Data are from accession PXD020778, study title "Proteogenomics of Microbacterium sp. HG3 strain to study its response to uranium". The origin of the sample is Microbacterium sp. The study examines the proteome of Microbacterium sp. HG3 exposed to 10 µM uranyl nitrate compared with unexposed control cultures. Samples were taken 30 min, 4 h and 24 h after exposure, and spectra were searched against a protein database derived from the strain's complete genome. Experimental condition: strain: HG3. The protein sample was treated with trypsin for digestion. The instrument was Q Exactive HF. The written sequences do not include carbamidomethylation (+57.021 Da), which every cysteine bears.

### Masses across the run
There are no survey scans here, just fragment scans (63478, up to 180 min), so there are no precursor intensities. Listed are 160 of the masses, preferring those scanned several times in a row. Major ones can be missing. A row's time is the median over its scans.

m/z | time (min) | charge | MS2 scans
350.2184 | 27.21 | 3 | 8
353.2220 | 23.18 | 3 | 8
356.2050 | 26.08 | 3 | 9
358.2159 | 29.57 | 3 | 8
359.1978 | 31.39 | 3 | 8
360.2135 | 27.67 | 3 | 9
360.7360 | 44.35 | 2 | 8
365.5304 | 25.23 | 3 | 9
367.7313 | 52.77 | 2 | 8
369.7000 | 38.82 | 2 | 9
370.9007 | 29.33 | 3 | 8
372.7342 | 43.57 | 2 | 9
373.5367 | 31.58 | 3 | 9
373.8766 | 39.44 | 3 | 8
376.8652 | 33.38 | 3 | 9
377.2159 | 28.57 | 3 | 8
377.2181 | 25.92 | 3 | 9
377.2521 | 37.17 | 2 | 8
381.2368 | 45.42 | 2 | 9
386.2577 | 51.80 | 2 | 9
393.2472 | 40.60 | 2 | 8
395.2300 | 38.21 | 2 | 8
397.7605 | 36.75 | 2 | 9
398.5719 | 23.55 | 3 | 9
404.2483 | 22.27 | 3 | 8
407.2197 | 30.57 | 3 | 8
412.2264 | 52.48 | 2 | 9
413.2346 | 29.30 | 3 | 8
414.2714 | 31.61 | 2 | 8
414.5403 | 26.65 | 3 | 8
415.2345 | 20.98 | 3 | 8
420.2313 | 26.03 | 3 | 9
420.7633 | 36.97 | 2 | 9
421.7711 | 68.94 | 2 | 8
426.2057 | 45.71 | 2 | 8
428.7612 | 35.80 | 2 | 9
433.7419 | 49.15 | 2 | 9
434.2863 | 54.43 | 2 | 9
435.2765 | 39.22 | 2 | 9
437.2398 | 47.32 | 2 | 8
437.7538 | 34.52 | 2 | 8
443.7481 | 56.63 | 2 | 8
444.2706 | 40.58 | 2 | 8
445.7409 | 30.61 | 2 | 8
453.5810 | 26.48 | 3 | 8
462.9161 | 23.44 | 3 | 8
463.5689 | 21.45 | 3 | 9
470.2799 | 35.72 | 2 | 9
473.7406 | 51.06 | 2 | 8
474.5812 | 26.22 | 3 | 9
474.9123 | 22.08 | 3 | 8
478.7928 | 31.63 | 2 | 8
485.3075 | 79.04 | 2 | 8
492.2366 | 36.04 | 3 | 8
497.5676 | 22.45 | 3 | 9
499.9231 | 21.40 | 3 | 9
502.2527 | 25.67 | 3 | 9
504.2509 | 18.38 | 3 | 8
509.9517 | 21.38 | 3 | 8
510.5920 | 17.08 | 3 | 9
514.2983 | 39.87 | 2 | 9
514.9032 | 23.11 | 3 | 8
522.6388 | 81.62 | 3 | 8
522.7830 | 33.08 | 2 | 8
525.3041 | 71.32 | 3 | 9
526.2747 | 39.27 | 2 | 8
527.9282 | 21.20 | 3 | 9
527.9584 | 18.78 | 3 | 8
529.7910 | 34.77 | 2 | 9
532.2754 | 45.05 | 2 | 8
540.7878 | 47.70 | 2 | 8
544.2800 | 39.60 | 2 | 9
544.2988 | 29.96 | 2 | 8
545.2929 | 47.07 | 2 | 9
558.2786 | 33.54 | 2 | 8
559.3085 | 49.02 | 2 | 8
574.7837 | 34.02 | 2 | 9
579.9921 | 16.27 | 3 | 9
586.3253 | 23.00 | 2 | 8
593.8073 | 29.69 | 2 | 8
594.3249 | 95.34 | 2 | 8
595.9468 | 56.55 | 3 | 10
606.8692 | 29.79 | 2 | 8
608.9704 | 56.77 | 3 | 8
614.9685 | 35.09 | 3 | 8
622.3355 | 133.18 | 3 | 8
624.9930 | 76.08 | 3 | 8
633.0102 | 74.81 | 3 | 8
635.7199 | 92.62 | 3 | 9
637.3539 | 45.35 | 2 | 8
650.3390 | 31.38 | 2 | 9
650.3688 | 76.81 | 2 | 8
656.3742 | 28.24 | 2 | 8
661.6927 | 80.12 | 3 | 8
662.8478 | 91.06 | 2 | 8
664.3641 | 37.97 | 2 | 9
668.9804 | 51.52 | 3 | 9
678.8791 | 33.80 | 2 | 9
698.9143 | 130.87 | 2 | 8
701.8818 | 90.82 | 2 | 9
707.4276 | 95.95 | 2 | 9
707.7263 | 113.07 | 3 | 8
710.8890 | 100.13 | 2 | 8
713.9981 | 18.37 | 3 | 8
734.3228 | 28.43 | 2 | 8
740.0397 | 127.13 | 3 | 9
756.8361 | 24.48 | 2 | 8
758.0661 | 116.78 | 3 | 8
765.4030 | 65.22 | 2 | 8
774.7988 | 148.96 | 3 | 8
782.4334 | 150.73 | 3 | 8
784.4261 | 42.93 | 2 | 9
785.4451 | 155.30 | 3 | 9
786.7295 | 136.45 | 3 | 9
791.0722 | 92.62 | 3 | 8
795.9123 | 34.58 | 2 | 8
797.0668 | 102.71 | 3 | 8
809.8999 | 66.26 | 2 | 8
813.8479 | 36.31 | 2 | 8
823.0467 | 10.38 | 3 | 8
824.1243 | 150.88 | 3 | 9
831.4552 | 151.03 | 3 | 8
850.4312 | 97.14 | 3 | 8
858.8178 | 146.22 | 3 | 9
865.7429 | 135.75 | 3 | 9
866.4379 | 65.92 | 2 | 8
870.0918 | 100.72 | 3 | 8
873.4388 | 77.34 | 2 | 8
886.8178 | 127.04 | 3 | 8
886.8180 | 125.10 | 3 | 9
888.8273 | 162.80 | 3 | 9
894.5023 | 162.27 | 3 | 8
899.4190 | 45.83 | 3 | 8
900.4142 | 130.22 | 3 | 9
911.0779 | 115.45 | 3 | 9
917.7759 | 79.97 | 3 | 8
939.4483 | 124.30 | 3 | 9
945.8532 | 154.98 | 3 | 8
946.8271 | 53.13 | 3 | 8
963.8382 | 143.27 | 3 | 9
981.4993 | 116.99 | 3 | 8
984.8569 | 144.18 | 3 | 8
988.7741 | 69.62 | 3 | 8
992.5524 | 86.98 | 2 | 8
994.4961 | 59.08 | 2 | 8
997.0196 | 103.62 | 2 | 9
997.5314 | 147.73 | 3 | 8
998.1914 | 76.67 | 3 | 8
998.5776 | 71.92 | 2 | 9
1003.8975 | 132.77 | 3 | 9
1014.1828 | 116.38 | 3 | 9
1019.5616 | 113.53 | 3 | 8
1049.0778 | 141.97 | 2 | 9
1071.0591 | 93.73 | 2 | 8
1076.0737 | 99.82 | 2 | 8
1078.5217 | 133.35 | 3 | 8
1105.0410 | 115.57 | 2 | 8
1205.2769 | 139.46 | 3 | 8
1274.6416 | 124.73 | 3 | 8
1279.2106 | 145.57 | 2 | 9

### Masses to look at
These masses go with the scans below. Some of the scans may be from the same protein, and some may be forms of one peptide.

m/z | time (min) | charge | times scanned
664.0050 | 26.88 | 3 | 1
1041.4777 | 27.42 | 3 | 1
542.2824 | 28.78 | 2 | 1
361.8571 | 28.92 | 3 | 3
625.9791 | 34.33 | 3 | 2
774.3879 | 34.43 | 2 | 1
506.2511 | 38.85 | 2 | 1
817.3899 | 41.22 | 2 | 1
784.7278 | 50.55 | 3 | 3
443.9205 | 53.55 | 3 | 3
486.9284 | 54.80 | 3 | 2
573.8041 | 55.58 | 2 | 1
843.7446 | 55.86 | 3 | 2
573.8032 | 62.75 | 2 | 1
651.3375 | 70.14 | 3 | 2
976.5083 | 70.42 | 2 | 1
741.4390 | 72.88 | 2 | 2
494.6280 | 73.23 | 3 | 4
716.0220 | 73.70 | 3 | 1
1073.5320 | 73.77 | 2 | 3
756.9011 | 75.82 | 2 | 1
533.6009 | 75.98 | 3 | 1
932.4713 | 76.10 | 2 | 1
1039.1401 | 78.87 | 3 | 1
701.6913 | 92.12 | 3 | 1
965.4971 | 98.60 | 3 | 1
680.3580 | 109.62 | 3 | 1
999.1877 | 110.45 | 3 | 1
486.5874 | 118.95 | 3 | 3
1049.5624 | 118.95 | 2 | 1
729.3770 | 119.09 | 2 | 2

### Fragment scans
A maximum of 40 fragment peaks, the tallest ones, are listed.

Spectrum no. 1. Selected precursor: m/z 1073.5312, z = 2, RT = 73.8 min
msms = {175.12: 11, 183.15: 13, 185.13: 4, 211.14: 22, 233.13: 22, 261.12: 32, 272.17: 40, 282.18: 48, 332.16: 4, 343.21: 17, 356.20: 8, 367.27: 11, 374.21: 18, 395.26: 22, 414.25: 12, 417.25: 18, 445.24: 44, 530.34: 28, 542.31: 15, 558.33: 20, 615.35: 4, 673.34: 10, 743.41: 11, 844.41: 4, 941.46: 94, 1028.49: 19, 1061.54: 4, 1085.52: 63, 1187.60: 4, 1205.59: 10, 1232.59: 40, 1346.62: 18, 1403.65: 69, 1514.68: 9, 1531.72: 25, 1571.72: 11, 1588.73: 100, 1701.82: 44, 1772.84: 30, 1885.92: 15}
Peptide matches:
1. YPLALGQGNFGSPGNMGAAAPR | 99%
What each peak is:
y(1) 175.12
internal PL-28 183.15
internal LA 185.13
internal PL 211.14
a(2) 233.13
b(2) 261.12
y(2) 272.17
internal PLA 282.18
y(3) 343.21
b(3)-18 356.20
b(3) 374.21
internal PLAL 395.26
y(4) 414.25
a(4) 417.25
b(4) 445.24
a(5) 530.34
y(6) 542.31
b(5) 558.33
b(6) 615.35
y(7) 673.34
b(7) 743.41
y(9) 844.41
y(10) 941.46
y(11) 1028.49
b(10) 1061.54
y(12) 1085.52
b(12)-18 1187.60
b(12) 1205.59
y(13) 1232.59
y(14) 1346.62
y(15) 1403.65
y(16)-17 1514.68
y(16) 1531.72
y(17)-17 1571.72
y(17) 1588.73
y(18) 1701.82
y(19) 1772.84
y(20) 1885.92

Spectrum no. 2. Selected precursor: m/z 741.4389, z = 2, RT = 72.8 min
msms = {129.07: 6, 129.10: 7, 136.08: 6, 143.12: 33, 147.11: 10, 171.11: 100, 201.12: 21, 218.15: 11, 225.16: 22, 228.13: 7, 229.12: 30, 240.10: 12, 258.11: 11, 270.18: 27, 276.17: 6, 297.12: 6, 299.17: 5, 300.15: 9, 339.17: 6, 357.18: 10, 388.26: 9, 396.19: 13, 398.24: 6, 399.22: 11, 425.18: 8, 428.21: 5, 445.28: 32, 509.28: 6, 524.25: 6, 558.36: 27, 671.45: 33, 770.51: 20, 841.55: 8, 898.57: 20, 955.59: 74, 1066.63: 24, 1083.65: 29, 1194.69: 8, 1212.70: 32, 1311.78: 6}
Peptide matches:
1. VAVEQGGAVLLGGLAK | 99%
What each peak is:
internal GA 129.07
y(1)-18 129.10
a(2) 143.12
y(1) 147.11
b(2) 171.11
y(2)-17 201.12
y(2) 218.15
internal GAV 228.13
internal VE 229.12
internal EQ-18 240.10
internal EQ 258.11
b(3) 270.18
internal GGLA 299.17
internal AVE 300.15
internal VEQ-18 339.17
internal VEQ 357.18
y(4) 388.26
b(4) 399.22
internal AVEQ 428.21
y(5) 445.28
b(5)-18 509.28
y(6) 558.36
y(7) 671.45
y(8) 770.51
y(9) 841.55
y(10) 898.57
y(11) 955.59
y(12)-17 1066.63
y(12) 1083.65
y(13)-18 1194.69
y(13) 1212.70

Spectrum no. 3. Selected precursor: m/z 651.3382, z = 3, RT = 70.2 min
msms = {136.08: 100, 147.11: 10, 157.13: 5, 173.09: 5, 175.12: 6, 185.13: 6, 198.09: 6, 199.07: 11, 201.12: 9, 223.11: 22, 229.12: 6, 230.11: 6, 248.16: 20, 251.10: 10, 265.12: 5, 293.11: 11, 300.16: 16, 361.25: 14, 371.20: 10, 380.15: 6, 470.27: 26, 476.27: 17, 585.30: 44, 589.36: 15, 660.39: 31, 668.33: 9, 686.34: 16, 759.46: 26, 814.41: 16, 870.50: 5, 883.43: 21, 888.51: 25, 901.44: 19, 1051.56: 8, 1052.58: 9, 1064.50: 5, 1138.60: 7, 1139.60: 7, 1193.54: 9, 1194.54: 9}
Peptide matches:
1. RDVVDTQSYEVALDLTK | 99%
What each peak is:
Y immonium 136.08
y(1) 147.11
internal AL-28 157.13
internal AL 185.13
internal EV-28 201.12
internal SY-28 223.11
internal EV 229.12
internal TQ 230.11
y(2) 248.16
internal SY 251.10
internal YE-28 265.12
internal YE 293.11
internal EVA 300.16
y(3) 361.25
b(3) 371.20
internal SYE 380.15
b(4) 470.27
y(4) 476.27
b(5) 585.30
y(5) 589.36
y(6) 660.39
b(6)-18 668.33
b(6) 686.34
y(7) 759.46
b(7) 814.41
y(8)-18 870.50
b(8)-18 883.43
y(8) 888.51
b(8) 901.44
y(9) 1051.56
b(9) 1064.50
y(10) 1138.60
y(10) iso1 1139.60
b(10) 1193.54
b(10) iso1 1194.54

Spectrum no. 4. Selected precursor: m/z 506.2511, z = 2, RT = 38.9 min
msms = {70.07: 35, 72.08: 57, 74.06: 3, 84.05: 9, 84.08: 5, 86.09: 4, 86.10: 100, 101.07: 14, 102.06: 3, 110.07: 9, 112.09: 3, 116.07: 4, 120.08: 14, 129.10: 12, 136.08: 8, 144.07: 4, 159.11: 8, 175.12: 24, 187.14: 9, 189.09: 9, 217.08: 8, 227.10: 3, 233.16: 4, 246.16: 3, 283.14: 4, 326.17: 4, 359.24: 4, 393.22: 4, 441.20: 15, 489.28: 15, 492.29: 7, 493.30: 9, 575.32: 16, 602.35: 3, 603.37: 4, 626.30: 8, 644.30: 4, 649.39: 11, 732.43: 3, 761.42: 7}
Peptide matches:
1. DTM[+15.9949]GVVFAR | 99%
What each peak is:
V immonium 72.08
T immonium 74.06
R-17 immonium 112.09
F immonium 120.08
y(1) 175.12
a(2) 189.09
b(2) 217.08
y(2) 246.16
y(3) 393.22
y(4) 492.29

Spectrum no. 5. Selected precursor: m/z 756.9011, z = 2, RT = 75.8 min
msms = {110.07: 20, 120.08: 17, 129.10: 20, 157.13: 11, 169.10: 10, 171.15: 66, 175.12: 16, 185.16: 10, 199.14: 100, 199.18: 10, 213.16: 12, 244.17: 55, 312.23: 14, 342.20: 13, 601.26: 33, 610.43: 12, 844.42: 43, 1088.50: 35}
Peptide matches:
1. VVLLDEPSMGLDPK | 90%
What each peak is:
y(1)-18 129.10
a(2) 171.15
internal VL-28 185.16
b(2) 199.14
internal VL 213.16
y(2) 244.17
b(3) 312.23
internal LLD 342.20
internal PSMGLD 601.26
y(8) 844.42
y(10) 1088.50

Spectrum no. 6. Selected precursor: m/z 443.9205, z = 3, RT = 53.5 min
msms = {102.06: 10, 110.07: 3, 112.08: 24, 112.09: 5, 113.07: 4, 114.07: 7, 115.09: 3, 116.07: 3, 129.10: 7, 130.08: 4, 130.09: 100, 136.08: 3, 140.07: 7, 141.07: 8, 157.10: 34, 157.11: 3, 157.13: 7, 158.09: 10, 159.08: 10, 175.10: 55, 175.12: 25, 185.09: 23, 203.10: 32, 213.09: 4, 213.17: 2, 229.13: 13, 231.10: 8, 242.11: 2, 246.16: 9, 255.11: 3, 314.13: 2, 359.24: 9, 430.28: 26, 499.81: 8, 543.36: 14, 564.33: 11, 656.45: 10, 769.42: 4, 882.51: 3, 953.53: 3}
Peptide matches:
1. TTEADRILAIAR | 99%
What each peak is:
E immonium 102.06
R-17 immonium 112.09
y(1)-18 157.11
y(1)-17 158.09
a(2) 175.10
y(1) 175.12
b(2)-18 185.09
b(2) 203.10
internal TE-18 213.09
y(2)-17 229.13
internal TE 231.10
y(2) 246.16
b(3)-18 314.13
y(3) 359.24
y(4) 430.28
y(9)^2+ 499.81
y(5) 543.36
y(10)^2+ 564.33
y(6) 656.45

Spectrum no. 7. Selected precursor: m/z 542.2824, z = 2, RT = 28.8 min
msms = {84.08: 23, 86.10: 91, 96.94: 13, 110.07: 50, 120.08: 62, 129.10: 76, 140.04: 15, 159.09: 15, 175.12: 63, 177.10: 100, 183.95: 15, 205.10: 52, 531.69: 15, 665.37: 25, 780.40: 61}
Peptide matches:
1. GFVDSGFAKR | 90%
What each peak is:
K-17 immonium 84.08
F immonium 120.08
y(1) 175.12
a(2) 177.10
b(2) 205.10
y(6) 665.37
y(7) 780.40

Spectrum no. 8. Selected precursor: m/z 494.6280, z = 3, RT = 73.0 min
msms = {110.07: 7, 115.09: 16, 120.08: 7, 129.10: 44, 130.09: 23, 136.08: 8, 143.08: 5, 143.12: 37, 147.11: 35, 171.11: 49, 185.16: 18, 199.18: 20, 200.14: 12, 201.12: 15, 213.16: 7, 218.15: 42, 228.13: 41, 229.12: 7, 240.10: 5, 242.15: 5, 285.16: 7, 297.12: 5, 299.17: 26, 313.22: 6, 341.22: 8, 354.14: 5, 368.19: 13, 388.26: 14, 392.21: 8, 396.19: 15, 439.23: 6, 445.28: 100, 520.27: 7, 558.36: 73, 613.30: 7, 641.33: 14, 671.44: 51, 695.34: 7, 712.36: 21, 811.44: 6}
Same neutral mass as scan 2, in a different charge state and at about the same time. Recurring here: that scan's b(2), y(1), y(2), y(4), y(5), y(6) and y(7).
Peptide matches:
1. VAVEQGGAVLLGGLAK | 99%
What each peak is:
y(1)-18 129.10
y(1)-17 130.09
a(2) 143.12
y(1) 147.11
b(2) 171.11
internal VL-28 185.16
y(2)-18 200.14
y(2)-17 201.12
internal VL 213.16
y(2) 218.15
internal GAV 228.13
internal VE 229.12
internal GLA 242.15
internal GGAV 285.16
internal GGLA 299.17
y(3)-18 313.22
internal GAVL 341.22
y(4) 388.26
y(5) 445.28
y(6) 558.36
b(7) 641.33
y(7) 671.44
b(8)-17 695.34
b(8) 712.36

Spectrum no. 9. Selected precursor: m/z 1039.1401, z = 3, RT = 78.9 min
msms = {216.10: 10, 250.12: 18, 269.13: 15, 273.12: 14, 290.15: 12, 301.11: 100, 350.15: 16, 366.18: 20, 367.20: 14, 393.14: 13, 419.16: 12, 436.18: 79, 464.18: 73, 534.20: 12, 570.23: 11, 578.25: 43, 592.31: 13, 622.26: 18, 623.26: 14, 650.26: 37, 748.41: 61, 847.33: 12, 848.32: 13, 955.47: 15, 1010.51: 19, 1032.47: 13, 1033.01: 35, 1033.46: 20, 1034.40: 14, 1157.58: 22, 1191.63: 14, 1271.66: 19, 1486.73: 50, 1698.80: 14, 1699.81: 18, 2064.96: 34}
Peptide matches: no reliable match
A peptide near this m/z would explain some peaks: ADNYWNTGQPGPGGPDSEIFFDRGPAYGK, 3+, precursor 1038.47. Ions: b(3) 301.11, y(3) 367.20, b(4) 464.18, y(6) 592.31, b(5) 650.26, y(7) 748.41, y(9) 1010.51, y(13) 1486.73

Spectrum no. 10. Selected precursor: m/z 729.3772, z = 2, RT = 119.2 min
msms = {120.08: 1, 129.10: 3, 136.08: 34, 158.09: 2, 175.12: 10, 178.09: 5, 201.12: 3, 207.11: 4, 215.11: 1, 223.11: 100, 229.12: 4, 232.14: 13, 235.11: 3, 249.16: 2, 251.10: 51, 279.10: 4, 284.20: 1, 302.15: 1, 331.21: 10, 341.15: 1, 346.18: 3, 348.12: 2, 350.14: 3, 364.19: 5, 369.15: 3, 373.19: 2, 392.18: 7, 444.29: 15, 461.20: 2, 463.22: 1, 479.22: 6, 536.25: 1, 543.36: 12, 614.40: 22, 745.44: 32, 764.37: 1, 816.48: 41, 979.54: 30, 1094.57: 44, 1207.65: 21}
Peptide matches:
1. SYLDYAMAVIVGR | 99%
What each peak is:
Y immonium 136.08
y(1)-17 158.09
y(1) 175.12
internal LD-28 201.12
internal YA-28 207.11
y(2)-17 215.11
a(2) 223.11
internal LD 229.12
y(2) 232.14
internal YA 235.11
b(2) 251.10
internal DY 279.10
internal AVI 284.20
internal MAV 302.15
y(3) 331.21
b(3)-18 346.18
internal DYA 350.14
b(3) 364.19
internal AMAV 373.19
internal YLD 392.18
y(4) 444.29
b(4)-18 461.20
internal LDYA 463.22
b(4) 479.22
y(5) 543.36
y(6) 614.40
y(7) 745.44
y(8) 816.48
y(9) 979.54
y(10) 1094.57
y(11) 1207.65

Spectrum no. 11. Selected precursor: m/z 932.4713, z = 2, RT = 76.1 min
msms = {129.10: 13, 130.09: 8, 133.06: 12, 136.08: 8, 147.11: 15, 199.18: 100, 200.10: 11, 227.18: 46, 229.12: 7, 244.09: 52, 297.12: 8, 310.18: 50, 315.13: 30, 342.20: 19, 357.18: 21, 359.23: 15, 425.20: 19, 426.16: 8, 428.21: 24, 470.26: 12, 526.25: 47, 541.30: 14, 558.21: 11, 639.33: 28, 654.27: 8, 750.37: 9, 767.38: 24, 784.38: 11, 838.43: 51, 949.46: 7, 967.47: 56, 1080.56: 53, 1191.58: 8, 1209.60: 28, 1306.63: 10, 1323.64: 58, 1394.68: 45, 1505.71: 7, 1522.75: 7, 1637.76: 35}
Peptide matches:
1. IIDQANELEAQITDYK | 99%
What each peak is:
y(1)-18 129.10
y(1)-17 130.09
Y immonium 136.08
y(1) 147.11
a(2) 199.18
internal QA 200.10
b(2) 227.18
internal ID 229.12
internal DQ 244.09
y(2) 310.18
internal DQA 315.13
b(3) 342.20
internal IDQ 357.18
y(3) 425.20
internal IDQA 428.21
b(4) 470.26
y(4) 526.25
b(5) 541.30
y(5) 639.33
y(6)-17 750.37
b(7) 784.38
y(7) 838.43
y(8)-18 949.46
y(8) 967.47
y(9) 1080.56
y(10)-18 1191.58
y(10) 1209.60
y(11) 1323.64
y(12) 1394.68
y(13)-17 1505.71
y(13) 1522.75
y(14) 1637.76

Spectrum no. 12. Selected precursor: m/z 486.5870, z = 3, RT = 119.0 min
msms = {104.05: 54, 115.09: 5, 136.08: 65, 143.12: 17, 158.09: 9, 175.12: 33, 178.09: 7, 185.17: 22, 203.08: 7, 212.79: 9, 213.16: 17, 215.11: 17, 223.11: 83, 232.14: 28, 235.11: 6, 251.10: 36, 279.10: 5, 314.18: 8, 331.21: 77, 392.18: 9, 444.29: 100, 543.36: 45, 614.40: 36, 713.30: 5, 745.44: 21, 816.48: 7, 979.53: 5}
Same neutral mass as scan 10, in a different charge state and at about the same time. Shared peaks include that scan's y(1), y(2), y(3), y(4), y(5), y(6), y(7) and y(8).
Peptide matches:
1. SYLDYAMAVIVGR | 99%
What each peak is:
M immonium 104.05
Y immonium 136.08
y(1)-17 158.09
y(1) 175.12
internal VI-28 185.17
internal AM 203.08
internal VI 213.16
y(2)-17 215.11
a(2) 223.11
y(2) 232.14
internal YA 235.11
b(2) 251.10
internal DY 279.10
y(3)-17 314.18
y(3) 331.21
internal YLD 392.18
y(4) 444.29
y(5) 543.36
y(6) 614.40
y(7) 745.44
y(8) 816.48

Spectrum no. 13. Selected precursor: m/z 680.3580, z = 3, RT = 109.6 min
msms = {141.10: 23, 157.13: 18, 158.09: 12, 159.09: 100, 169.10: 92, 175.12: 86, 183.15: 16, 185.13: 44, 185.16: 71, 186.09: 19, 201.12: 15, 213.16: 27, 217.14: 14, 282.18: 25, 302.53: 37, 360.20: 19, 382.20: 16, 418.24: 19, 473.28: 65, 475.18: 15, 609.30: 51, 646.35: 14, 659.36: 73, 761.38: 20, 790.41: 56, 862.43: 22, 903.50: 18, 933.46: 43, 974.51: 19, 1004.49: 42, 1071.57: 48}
Peptide matches:
1. MGLPVGQEGVPAIMWLNAR | 90%
What each peak is:
internal PA-28 141.10
internal AI-28 157.13
y(1)-17 158.09
W immonium 159.09
internal PA 169.10
y(1) 175.12
internal AI 185.13
internal GQ 186.09
internal PAI 282.18
y(3) 360.20
y(4) 473.28
y(5) 659.36
y(6) 790.41
y(7) 903.50
y(8) 974.51
y(9) 1071.57

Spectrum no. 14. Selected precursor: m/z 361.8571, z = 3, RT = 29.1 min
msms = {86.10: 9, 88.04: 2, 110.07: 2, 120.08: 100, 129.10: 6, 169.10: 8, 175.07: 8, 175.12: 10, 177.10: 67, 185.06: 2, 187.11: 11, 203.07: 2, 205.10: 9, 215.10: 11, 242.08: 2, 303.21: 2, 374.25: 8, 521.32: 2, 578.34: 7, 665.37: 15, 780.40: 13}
Same neutral mass as scan 7, at another charge and at about the same time. Recurring here: that scan's b(2), y(1), y(6) and y(7).
Peptide matches:
1. GFVDSGFAKR | 99%
What each peak is:
D immonium 88.04
F immonium 120.08
internal DS-28 175.07
y(1) 175.12
a(2) 177.10
internal DS-18 185.06
internal VD-28 187.11
internal DS 203.07
b(2) 205.10
internal VD 215.10
y(2) 303.21
y(3) 374.25
y(4) 521.32
y(5) 578.34
y(6) 665.37
y(7) 780.40

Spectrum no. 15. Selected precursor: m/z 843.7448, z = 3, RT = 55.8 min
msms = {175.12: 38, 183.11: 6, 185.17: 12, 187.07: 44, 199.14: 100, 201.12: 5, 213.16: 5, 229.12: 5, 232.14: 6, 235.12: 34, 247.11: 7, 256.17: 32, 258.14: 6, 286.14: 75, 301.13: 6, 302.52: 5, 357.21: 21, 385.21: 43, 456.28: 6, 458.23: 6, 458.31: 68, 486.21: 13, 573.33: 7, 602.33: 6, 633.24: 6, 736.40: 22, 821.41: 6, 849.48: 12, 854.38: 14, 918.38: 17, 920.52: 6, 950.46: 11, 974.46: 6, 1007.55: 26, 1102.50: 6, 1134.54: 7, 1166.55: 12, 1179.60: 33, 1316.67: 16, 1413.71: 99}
Peptide matches:
1. VVGEVM[+15.9949]GQYHPHGDSAIYDALVR | 99%
What each peak is:
y(1) 175.12
internal LV-28 185.17
internal GE 187.07
b(2) 199.14
internal EV-28 201.12
internal LV 213.16
internal EV 229.12
internal HP 235.12
internal VM[+15.9949] 247.11
b(3) 256.17
internal VGE 286.14
internal YH 301.13
a(4) 357.21
b(4) 385.21
y(4) 458.31
y(5) 573.33
y(6) 736.40
y(7) 849.48
y(8) 920.52
y(9) 1007.55
y(11) 1179.60
y(12) 1316.67
y(13) 1413.71

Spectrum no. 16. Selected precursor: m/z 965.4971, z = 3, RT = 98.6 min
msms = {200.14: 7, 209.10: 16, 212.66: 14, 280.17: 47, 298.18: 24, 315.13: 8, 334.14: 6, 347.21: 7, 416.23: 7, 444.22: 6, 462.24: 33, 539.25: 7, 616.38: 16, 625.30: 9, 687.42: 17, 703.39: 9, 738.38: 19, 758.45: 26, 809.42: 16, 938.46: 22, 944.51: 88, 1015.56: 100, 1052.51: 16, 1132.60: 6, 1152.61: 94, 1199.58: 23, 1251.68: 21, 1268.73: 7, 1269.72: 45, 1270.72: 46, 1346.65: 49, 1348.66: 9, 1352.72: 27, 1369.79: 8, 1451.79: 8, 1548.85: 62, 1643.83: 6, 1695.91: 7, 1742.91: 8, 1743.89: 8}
Peptide matches:
1. KAFDYLAENFFPVTVHAGEAAGLASIR | 99%
What each peak is:
b(2) 200.14
internal HA 209.10
internal PVT-18 280.17
internal PVT 298.18
internal AEN 315.13
internal AFD 334.14
b(3) 347.21
b(4)-18 444.22
b(4) 462.24
internal FDYL 539.25
y(6) 616.38
b(5) 625.30
y(7) 687.42
b(6) 738.38
y(8) 758.45
b(7) 809.42
b(8) 938.46
y(10) 944.51
y(11) 1015.56
b(9) 1052.51
y(12) 1152.61
b(10) 1199.58
y(13) 1251.68
b(11) 1346.65
y(14) 1352.72
y(15) 1451.79
y(16) 1548.85
b(14) 1643.83
y(17) 1695.91
b(15) 1742.91

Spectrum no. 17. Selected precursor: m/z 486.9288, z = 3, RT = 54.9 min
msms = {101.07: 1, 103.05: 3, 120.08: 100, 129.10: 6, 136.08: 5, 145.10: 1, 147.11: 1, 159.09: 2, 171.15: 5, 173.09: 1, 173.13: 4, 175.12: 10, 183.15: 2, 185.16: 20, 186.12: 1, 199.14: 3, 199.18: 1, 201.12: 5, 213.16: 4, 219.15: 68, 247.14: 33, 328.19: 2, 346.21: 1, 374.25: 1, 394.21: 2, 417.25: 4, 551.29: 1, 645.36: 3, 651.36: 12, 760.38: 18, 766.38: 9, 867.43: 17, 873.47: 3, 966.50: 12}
Peptide matches:
1. FVFVVTDGGYAKR | 99%
What each peak is:
F immonium 120.08
Y immonium 136.08
internal VV-28 171.15
internal VT-28 173.13
y(1) 175.12
internal VV 199.14
internal VT 201.12
a(2) 219.15
b(2) 247.14
internal VFV 346.21
y(3) 374.25
b(3) 394.21
y(6) 651.36
y(7) 766.38
y(8) 867.43
y(9) 966.50
Likely co-fragmented peptide: VIDIDLER, 2+, precursor 486.77. Ions: b(2) 213.16, b(3) 328.19, y(3) 417.25, y(5) 645.36, y(6) 760.38, y(7) 873.47

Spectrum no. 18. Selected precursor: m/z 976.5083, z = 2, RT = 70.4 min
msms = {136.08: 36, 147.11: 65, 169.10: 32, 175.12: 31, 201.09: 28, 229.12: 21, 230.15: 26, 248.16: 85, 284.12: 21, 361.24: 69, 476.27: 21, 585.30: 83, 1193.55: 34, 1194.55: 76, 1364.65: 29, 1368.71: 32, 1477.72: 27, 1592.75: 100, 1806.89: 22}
Same neutral mass as scan 3, at another charge and at about the same time. Recurring here: scan 3's b(5), b(10), y(1), y(2), y(3) and y(4).
Peptide matches:
1. RDVVDTQSYEVALDLTK | 90%
What each peak is:
Y immonium 136.08
y(1) 147.11
internal EV 229.12
y(2)-18 230.15
y(2) 248.16
y(3) 361.24
y(4) 476.27
b(5) 585.30
b(10) 1193.55

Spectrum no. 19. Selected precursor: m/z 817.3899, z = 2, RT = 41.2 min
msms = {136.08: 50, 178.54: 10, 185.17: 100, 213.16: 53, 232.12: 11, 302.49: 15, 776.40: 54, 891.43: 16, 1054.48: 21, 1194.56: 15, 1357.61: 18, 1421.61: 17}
Peptide matches:
1. VIYGM[+15.9949]YDGGFRPDK | 90%
What each peak is:
Y immonium 136.08
a(2) 185.17
b(2) 213.16
y(7) 776.40
y(8) 891.43
y(9) 1054.48
y(12)-64 1357.61
y(12) 1421.61

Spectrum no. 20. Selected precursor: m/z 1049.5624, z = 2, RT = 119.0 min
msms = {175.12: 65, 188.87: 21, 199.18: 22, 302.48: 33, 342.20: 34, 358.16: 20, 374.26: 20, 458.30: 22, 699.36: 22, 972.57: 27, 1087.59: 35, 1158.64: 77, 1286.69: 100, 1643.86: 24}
Peptide matches:
1. LLDIDEIQADAILQMQLR | 90%
What each peak is:
y(1) 175.12
a(2) 199.18
b(3) 342.20
b(6) 699.36
y(8) 972.57
y(9) 1087.59
y(10) 1158.64
y(11) 1286.69
y(14) 1643.86

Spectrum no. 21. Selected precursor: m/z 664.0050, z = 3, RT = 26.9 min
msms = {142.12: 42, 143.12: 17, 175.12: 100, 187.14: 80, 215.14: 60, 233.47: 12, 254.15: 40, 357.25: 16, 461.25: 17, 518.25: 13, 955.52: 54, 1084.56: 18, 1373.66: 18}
Peptide matches:
1. ITGIADIRDESSDRTGQR | 90%
What each peak is:
y(1) 175.12
a(2) 187.14
b(2) 215.14
b(3)-18 254.15
y(4) 461.25
y(9)^2+ 518.25
b(9) 955.52
b(10) 1084.56
b(13) 1373.66

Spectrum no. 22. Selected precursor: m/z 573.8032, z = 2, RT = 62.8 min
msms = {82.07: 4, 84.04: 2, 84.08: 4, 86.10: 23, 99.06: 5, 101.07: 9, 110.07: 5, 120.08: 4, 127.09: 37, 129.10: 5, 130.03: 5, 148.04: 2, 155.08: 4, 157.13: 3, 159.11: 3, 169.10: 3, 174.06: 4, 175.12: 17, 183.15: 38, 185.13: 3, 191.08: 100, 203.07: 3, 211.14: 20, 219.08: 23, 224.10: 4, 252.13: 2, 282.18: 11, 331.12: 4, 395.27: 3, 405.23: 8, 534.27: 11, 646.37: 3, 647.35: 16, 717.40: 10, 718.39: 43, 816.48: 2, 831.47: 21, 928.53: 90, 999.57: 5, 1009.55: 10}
Peptide matches:
1. M[+15.9949]APLALEMVR | 95%
What each peak is:
E-18 immonium 84.04
L/I immonium 86.10
b(2)-64 155.08
internal LA-28 157.13
internal AP 169.10
y(1) 175.12
internal PL-28 183.15
internal LA 185.13
a(2) 191.08
internal PL 211.14
b(2) 219.08
b(3)-64 252.13
internal APL 282.18
internal PLAL 395.27
y(3) 405.23
y(4) 534.27
y(5) 647.35
y(6) 718.39
y(7) 831.47
y(8) 928.53
y(9) 999.57

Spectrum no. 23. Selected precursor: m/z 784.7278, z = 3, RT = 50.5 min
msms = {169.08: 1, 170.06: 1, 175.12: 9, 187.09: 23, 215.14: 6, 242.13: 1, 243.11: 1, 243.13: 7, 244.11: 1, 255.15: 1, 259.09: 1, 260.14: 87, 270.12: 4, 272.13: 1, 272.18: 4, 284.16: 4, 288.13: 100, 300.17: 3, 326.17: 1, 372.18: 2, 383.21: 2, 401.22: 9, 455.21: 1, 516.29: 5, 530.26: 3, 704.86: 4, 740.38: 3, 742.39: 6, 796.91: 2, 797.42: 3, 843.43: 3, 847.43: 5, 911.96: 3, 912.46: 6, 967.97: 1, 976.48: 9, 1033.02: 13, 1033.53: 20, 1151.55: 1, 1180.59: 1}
Peptide matches:
1. TWLEETLAGHTNRTPEQVNR | 99%
What each peak is:
y(1) 175.12
internal TL 215.14
internal LE 243.13
internal EE 259.09
a(2) 260.14
b(2)-18 270.12
y(2)-17 272.13
internal WL-28 272.18
b(2) 288.13
internal WL 300.17
internal LEE 372.18
b(3)-18 383.21
b(3) 401.22
y(4) 516.29
b(4) 530.26
y(12)^2+ 704.86
y(13)^2+ 740.38
y(6) 742.39
y(14)^2+ 796.91
y(7) 843.43
y(15)^2+ 847.43
y(16)^2+ 911.96
y(16)^2+ iso1 912.46
y(17)-17^2+ 967.97
y(17)^2+ 976.48
y(18)^2+ 1033.02
y(18)^2+ iso1 1033.53

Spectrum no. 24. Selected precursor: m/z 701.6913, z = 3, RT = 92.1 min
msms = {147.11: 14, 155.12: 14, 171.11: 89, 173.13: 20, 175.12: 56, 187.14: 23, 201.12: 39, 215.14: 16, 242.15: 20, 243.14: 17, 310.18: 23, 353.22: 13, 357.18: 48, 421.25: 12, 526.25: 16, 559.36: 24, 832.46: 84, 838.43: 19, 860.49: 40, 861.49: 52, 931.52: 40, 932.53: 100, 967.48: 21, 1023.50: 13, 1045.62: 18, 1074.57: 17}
Against scan 11, this peptide measures about 239.12 Da heavier. The peaks in common include scan 11's y(1), y(2), y(4), y(7) and y(8).
Peptide matches:
1. [-17.0265]-QKIIDQANELEAQITDYK | 90%
What each peak is:
y(1) 147.11
y(2) 310.18
b(3) 353.22
y(4) 526.25
y(7) 838.43
y(8) 967.48

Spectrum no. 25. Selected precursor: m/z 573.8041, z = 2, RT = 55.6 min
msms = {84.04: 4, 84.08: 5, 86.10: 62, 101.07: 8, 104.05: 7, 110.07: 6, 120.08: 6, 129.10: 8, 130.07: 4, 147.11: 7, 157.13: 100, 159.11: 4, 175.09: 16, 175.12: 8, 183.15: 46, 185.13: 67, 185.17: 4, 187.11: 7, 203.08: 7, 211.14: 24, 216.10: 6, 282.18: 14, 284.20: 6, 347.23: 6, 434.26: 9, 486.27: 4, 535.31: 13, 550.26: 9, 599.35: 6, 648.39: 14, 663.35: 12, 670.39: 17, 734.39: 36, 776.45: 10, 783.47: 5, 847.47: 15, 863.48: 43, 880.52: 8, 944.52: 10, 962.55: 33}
Peptide matches:
1. MAPLALEM[+15.9949]VR | 99%
What each peak is:
E-18 immonium 84.04
L/I immonium 86.10
M immonium 104.05
a(2) 175.09
y(1) 175.12
b(2) 203.08
internal APL 282.18
y(4)-64 486.27
y(4) 550.26
y(5)-64 599.35
y(5) 663.35
y(6)-64 670.39
y(6) 734.39
y(7)-64 783.47
y(7) 847.47
y(8) 944.52
Likely co-fragmented peptide: AIVSQLTSSLK, 2+, precursor 573.84. Ions: y(1) 147.11, b(2) 185.13, b(3) 284.20, y(3) 347.23, y(4) 434.26, y(5) 535.31, y(6) 648.39, y(7) 776.45, y(8) 863.48, y(9) 962.55

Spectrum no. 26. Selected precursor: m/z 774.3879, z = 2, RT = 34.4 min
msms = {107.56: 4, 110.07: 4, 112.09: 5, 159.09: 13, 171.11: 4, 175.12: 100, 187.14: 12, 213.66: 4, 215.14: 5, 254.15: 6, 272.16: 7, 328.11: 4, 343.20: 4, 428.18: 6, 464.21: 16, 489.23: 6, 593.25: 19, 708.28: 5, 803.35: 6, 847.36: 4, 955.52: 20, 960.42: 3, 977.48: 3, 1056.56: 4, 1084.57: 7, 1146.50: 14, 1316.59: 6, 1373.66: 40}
Relative to scan 21, this peptide measures about 442.23 Da lighter. The peaks in common include that scan's b(2), b(9), b(10), b(13) and y(1).
Peptide matches:
1. ITGIADIRDESSDR | 99%
What each peak is:
R-17 immonium 112.09
internal GI 171.11
y(1) 175.12
a(2) 187.14
b(2) 215.14
b(3)-18 254.15
b(3) 272.16
y(4) 464.21
y(8)^2+ 489.23
y(6) 708.28
y(7)-17 847.36
b(9) 955.52
b(10) 1084.57
y(10)-17 1146.50
b(13) 1373.66

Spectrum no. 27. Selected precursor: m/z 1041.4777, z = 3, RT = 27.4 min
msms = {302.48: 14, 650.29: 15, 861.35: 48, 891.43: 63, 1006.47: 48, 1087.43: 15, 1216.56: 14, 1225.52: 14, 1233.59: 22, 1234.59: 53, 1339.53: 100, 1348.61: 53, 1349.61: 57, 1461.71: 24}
Peptide matches:
1. TDEERTEPEHDHGKIDQVDLQSEMQR | 90%
What each peak is:
y(5) 650.29
b(7) 861.35
y(7) 891.43
y(8) 1006.47
b(9) 1087.43
y(10)-17 1216.56
y(10) 1233.59
b(11) 1339.53
y(11) 1348.61
y(11) iso1 1349.61
y(12) 1461.71

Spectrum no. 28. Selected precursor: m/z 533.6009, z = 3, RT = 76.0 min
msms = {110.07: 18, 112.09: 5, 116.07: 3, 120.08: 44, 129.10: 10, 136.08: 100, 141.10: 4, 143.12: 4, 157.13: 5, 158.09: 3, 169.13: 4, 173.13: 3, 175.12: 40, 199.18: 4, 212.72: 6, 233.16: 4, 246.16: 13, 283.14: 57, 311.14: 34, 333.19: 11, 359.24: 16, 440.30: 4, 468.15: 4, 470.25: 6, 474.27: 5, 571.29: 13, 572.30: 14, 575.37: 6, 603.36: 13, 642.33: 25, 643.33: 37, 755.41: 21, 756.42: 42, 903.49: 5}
Peptide matches: no confident match

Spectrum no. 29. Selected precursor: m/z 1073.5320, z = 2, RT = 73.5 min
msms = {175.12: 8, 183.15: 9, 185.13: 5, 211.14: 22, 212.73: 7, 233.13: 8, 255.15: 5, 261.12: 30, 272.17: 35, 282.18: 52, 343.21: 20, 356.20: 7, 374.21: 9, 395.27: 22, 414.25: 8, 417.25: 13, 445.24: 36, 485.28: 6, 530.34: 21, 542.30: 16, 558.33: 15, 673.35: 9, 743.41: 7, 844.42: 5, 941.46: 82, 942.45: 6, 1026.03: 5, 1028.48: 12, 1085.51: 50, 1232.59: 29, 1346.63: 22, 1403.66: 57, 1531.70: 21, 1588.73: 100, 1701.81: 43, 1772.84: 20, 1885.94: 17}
The same precursor as scan 1 and at about the same time. The peaks in common include that scan's y(13), y(14), y(15), y(16), y(17), y(18), y(19) and y(20).
Peptide matches:
1. YPLALGQGNFGSPGNMGAAAPR | 99%
What each peak is:
y(1) 175.12
internal PL-28 183.15
internal LA 185.13
internal PL 211.14
a(2) 233.13
y(2)-17 255.15
b(2) 261.12
y(2) 272.17
internal PLA 282.18
y(3) 343.21
b(3)-18 356.20
b(3) 374.21
internal PLAL 395.27
y(4) 414.25
a(4) 417.25
b(4) 445.24
y(5) 485.28
a(5) 530.34
y(6) 542.30
b(5) 558.33
y(7) 673.35
b(7) 743.41
y(9) 844.42
y(10) 941.46
y(11) 1028.48
y(12) 1085.51
y(13) 1232.59
y(14) 1346.63
y(15) 1403.66
y(16) 1531.70
y(17) 1588.73
y(18) 1701.81
y(19) 1772.84
y(20) 1885.94

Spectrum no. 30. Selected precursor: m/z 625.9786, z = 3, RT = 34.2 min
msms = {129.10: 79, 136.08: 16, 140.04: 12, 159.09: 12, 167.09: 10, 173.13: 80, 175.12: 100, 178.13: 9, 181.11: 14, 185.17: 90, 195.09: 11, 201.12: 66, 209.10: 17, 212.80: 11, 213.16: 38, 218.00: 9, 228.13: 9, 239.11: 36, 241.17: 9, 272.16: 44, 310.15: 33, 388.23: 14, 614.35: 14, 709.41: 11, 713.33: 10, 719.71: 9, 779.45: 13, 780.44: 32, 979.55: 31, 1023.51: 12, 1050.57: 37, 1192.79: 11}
Peptide matches: none found

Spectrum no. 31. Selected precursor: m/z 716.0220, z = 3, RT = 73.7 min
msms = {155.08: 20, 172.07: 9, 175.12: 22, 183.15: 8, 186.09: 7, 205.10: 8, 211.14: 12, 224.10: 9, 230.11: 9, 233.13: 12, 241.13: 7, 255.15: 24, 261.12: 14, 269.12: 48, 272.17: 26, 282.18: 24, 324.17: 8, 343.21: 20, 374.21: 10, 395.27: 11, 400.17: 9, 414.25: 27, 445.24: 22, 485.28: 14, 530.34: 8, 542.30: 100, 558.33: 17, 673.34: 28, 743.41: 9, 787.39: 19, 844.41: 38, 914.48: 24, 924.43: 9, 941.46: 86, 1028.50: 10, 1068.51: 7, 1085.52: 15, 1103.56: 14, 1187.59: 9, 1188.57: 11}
The same neutral mass as scan 1, in a different charge state and at about the same time. Shared peaks include scan 1's y(3), y(4), y(6), y(7), y(9), y(10), y(11) and y(12).
Peptide matches:
1. YPLALGQGNFGSPGNMGAAAPR | 99%
What each peak is:
internal PG 155.08
internal GN 172.07
y(1) 175.12
internal PL-28 183.15
internal GQ 186.09
internal FG 205.10
internal PL 211.14
a(2) 233.13
y(2)-17 255.15
b(2) 261.12
internal PGN 269.12
y(2) 272.17
internal PLA 282.18
y(3) 343.21
b(3) 374.21
internal PLAL 395.27
internal PGNM 400.17
y(4) 414.25
b(4) 445.24
y(5) 485.28
a(5) 530.34
y(6) 542.30
b(5) 558.33
y(7) 673.34
b(7) 743.41
y(8) 787.39
y(9) 844.41
b(9) 914.48
y(10)-17 924.43
y(10) 941.46
y(11) 1028.50
y(12) 1085.52
b(12)-18 1187.59
b(12)-17 1188.57

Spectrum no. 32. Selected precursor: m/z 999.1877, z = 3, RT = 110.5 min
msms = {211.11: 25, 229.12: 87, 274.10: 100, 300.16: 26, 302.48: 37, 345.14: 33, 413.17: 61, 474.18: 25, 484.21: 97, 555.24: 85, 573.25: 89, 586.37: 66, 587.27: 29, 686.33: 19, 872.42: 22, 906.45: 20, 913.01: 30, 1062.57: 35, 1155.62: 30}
Peptide matches:
1. EVSDAALWALDN[+0.9840]PGISREELLEGLIQR | 45%
What each peak is:
b(2)-18 211.11
b(2) 229.12
internal SDA 274.10
internal ALD 300.16
internal SDAA 345.14
b(4)-18 413.17
b(5)-18 484.21
b(6)-18 555.24
b(6) 573.25
y(5) 586.37
b(7) 686.33
b(8) 872.42
y(16)^2+ 913.01
y(19)^2+ 1062.57
y(20)^2+ 1155.62

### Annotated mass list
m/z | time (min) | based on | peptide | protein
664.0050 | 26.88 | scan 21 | ITGIADIRDESSDRTGQR | gyrA
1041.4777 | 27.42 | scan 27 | TDEERTEPEHDHGKIDQVDLQSEMQR | gyrA
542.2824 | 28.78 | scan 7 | GFVDSGFAKR | -
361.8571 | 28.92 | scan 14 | GFVDSGFAKR | -
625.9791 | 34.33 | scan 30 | unassigned | -
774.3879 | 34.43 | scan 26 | ITGIADIRDESSDR | gyrA
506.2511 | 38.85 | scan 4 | DTM[+15.9949]GVVFAR | gyrA
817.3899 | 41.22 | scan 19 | VIYGM[+15.9949]YDGGFRPDK | gyrA
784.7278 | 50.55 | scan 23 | TWLEETLAGHTNRTPEQVNR | -
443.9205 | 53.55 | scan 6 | TTEADRILAIAR | gyrA
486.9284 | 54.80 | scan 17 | FVFVVTDGGYAKR | gyrA
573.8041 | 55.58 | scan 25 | MAPLALEM[+15.9949]VR | gyrA
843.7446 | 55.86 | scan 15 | VVGEVM[+15.9949]GQYHPHGDSAIYDALVR | gyrA
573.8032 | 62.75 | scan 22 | M[+15.9949]APLALEMVR | gyrA
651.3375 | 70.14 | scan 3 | RDVVDTQSYEVALDLTK | -
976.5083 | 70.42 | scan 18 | RDVVDTQSYEVALDLTK | -
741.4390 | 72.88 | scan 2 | VAVEQGGAVLLGGLAK | -
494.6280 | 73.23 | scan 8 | VAVEQGGAVLLGGLAK | -
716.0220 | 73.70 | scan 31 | YPLALGQGNFGSPGNMGAAAPR | gyrA
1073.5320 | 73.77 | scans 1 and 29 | YPLALGQGNFGSPGNMGAAAPR | gyrA
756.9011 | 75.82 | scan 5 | VVLLDEPSMGLDPK | -
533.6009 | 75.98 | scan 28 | unassigned | -
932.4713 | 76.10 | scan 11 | IIDQANELEAQITDYK | gyrA
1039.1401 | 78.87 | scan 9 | unassigned | -
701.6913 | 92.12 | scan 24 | [-17.0265]-QKIIDQANELEAQITDYK | gyrA
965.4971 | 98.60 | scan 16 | KAFDYLAENFFPVTVHAGEAAGLASIR | -
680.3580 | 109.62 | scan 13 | MGLPVGQEGVPAIMWLNAR | -
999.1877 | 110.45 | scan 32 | EVSDAALWALDN[+0.9840]PGISREELLEGLIQR (only a guess) | -
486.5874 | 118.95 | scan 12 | SYLDYAMAVIVGR | gyrA
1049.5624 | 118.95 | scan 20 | LLDIDEIQADAILQMQLR | gyrA
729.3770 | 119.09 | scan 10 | SYLDYAMAVIVGR | gyrA

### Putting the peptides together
- Scans 1, 4, 6, 10, 11, 12, 15, 17, 19, 20, 21, 22, 24, 25, 26, 27, 29 and 31: 14 peptides of DNA gyrase subunit A (gyrA, A0ACD4B600, Microbacterium maritypicum). These scans cover residues 2-40, 56-69, 77-99, 108-129, 135-144, 296-313, 424-441, 449-466, 724-736 and 799-819 of its 851 residues.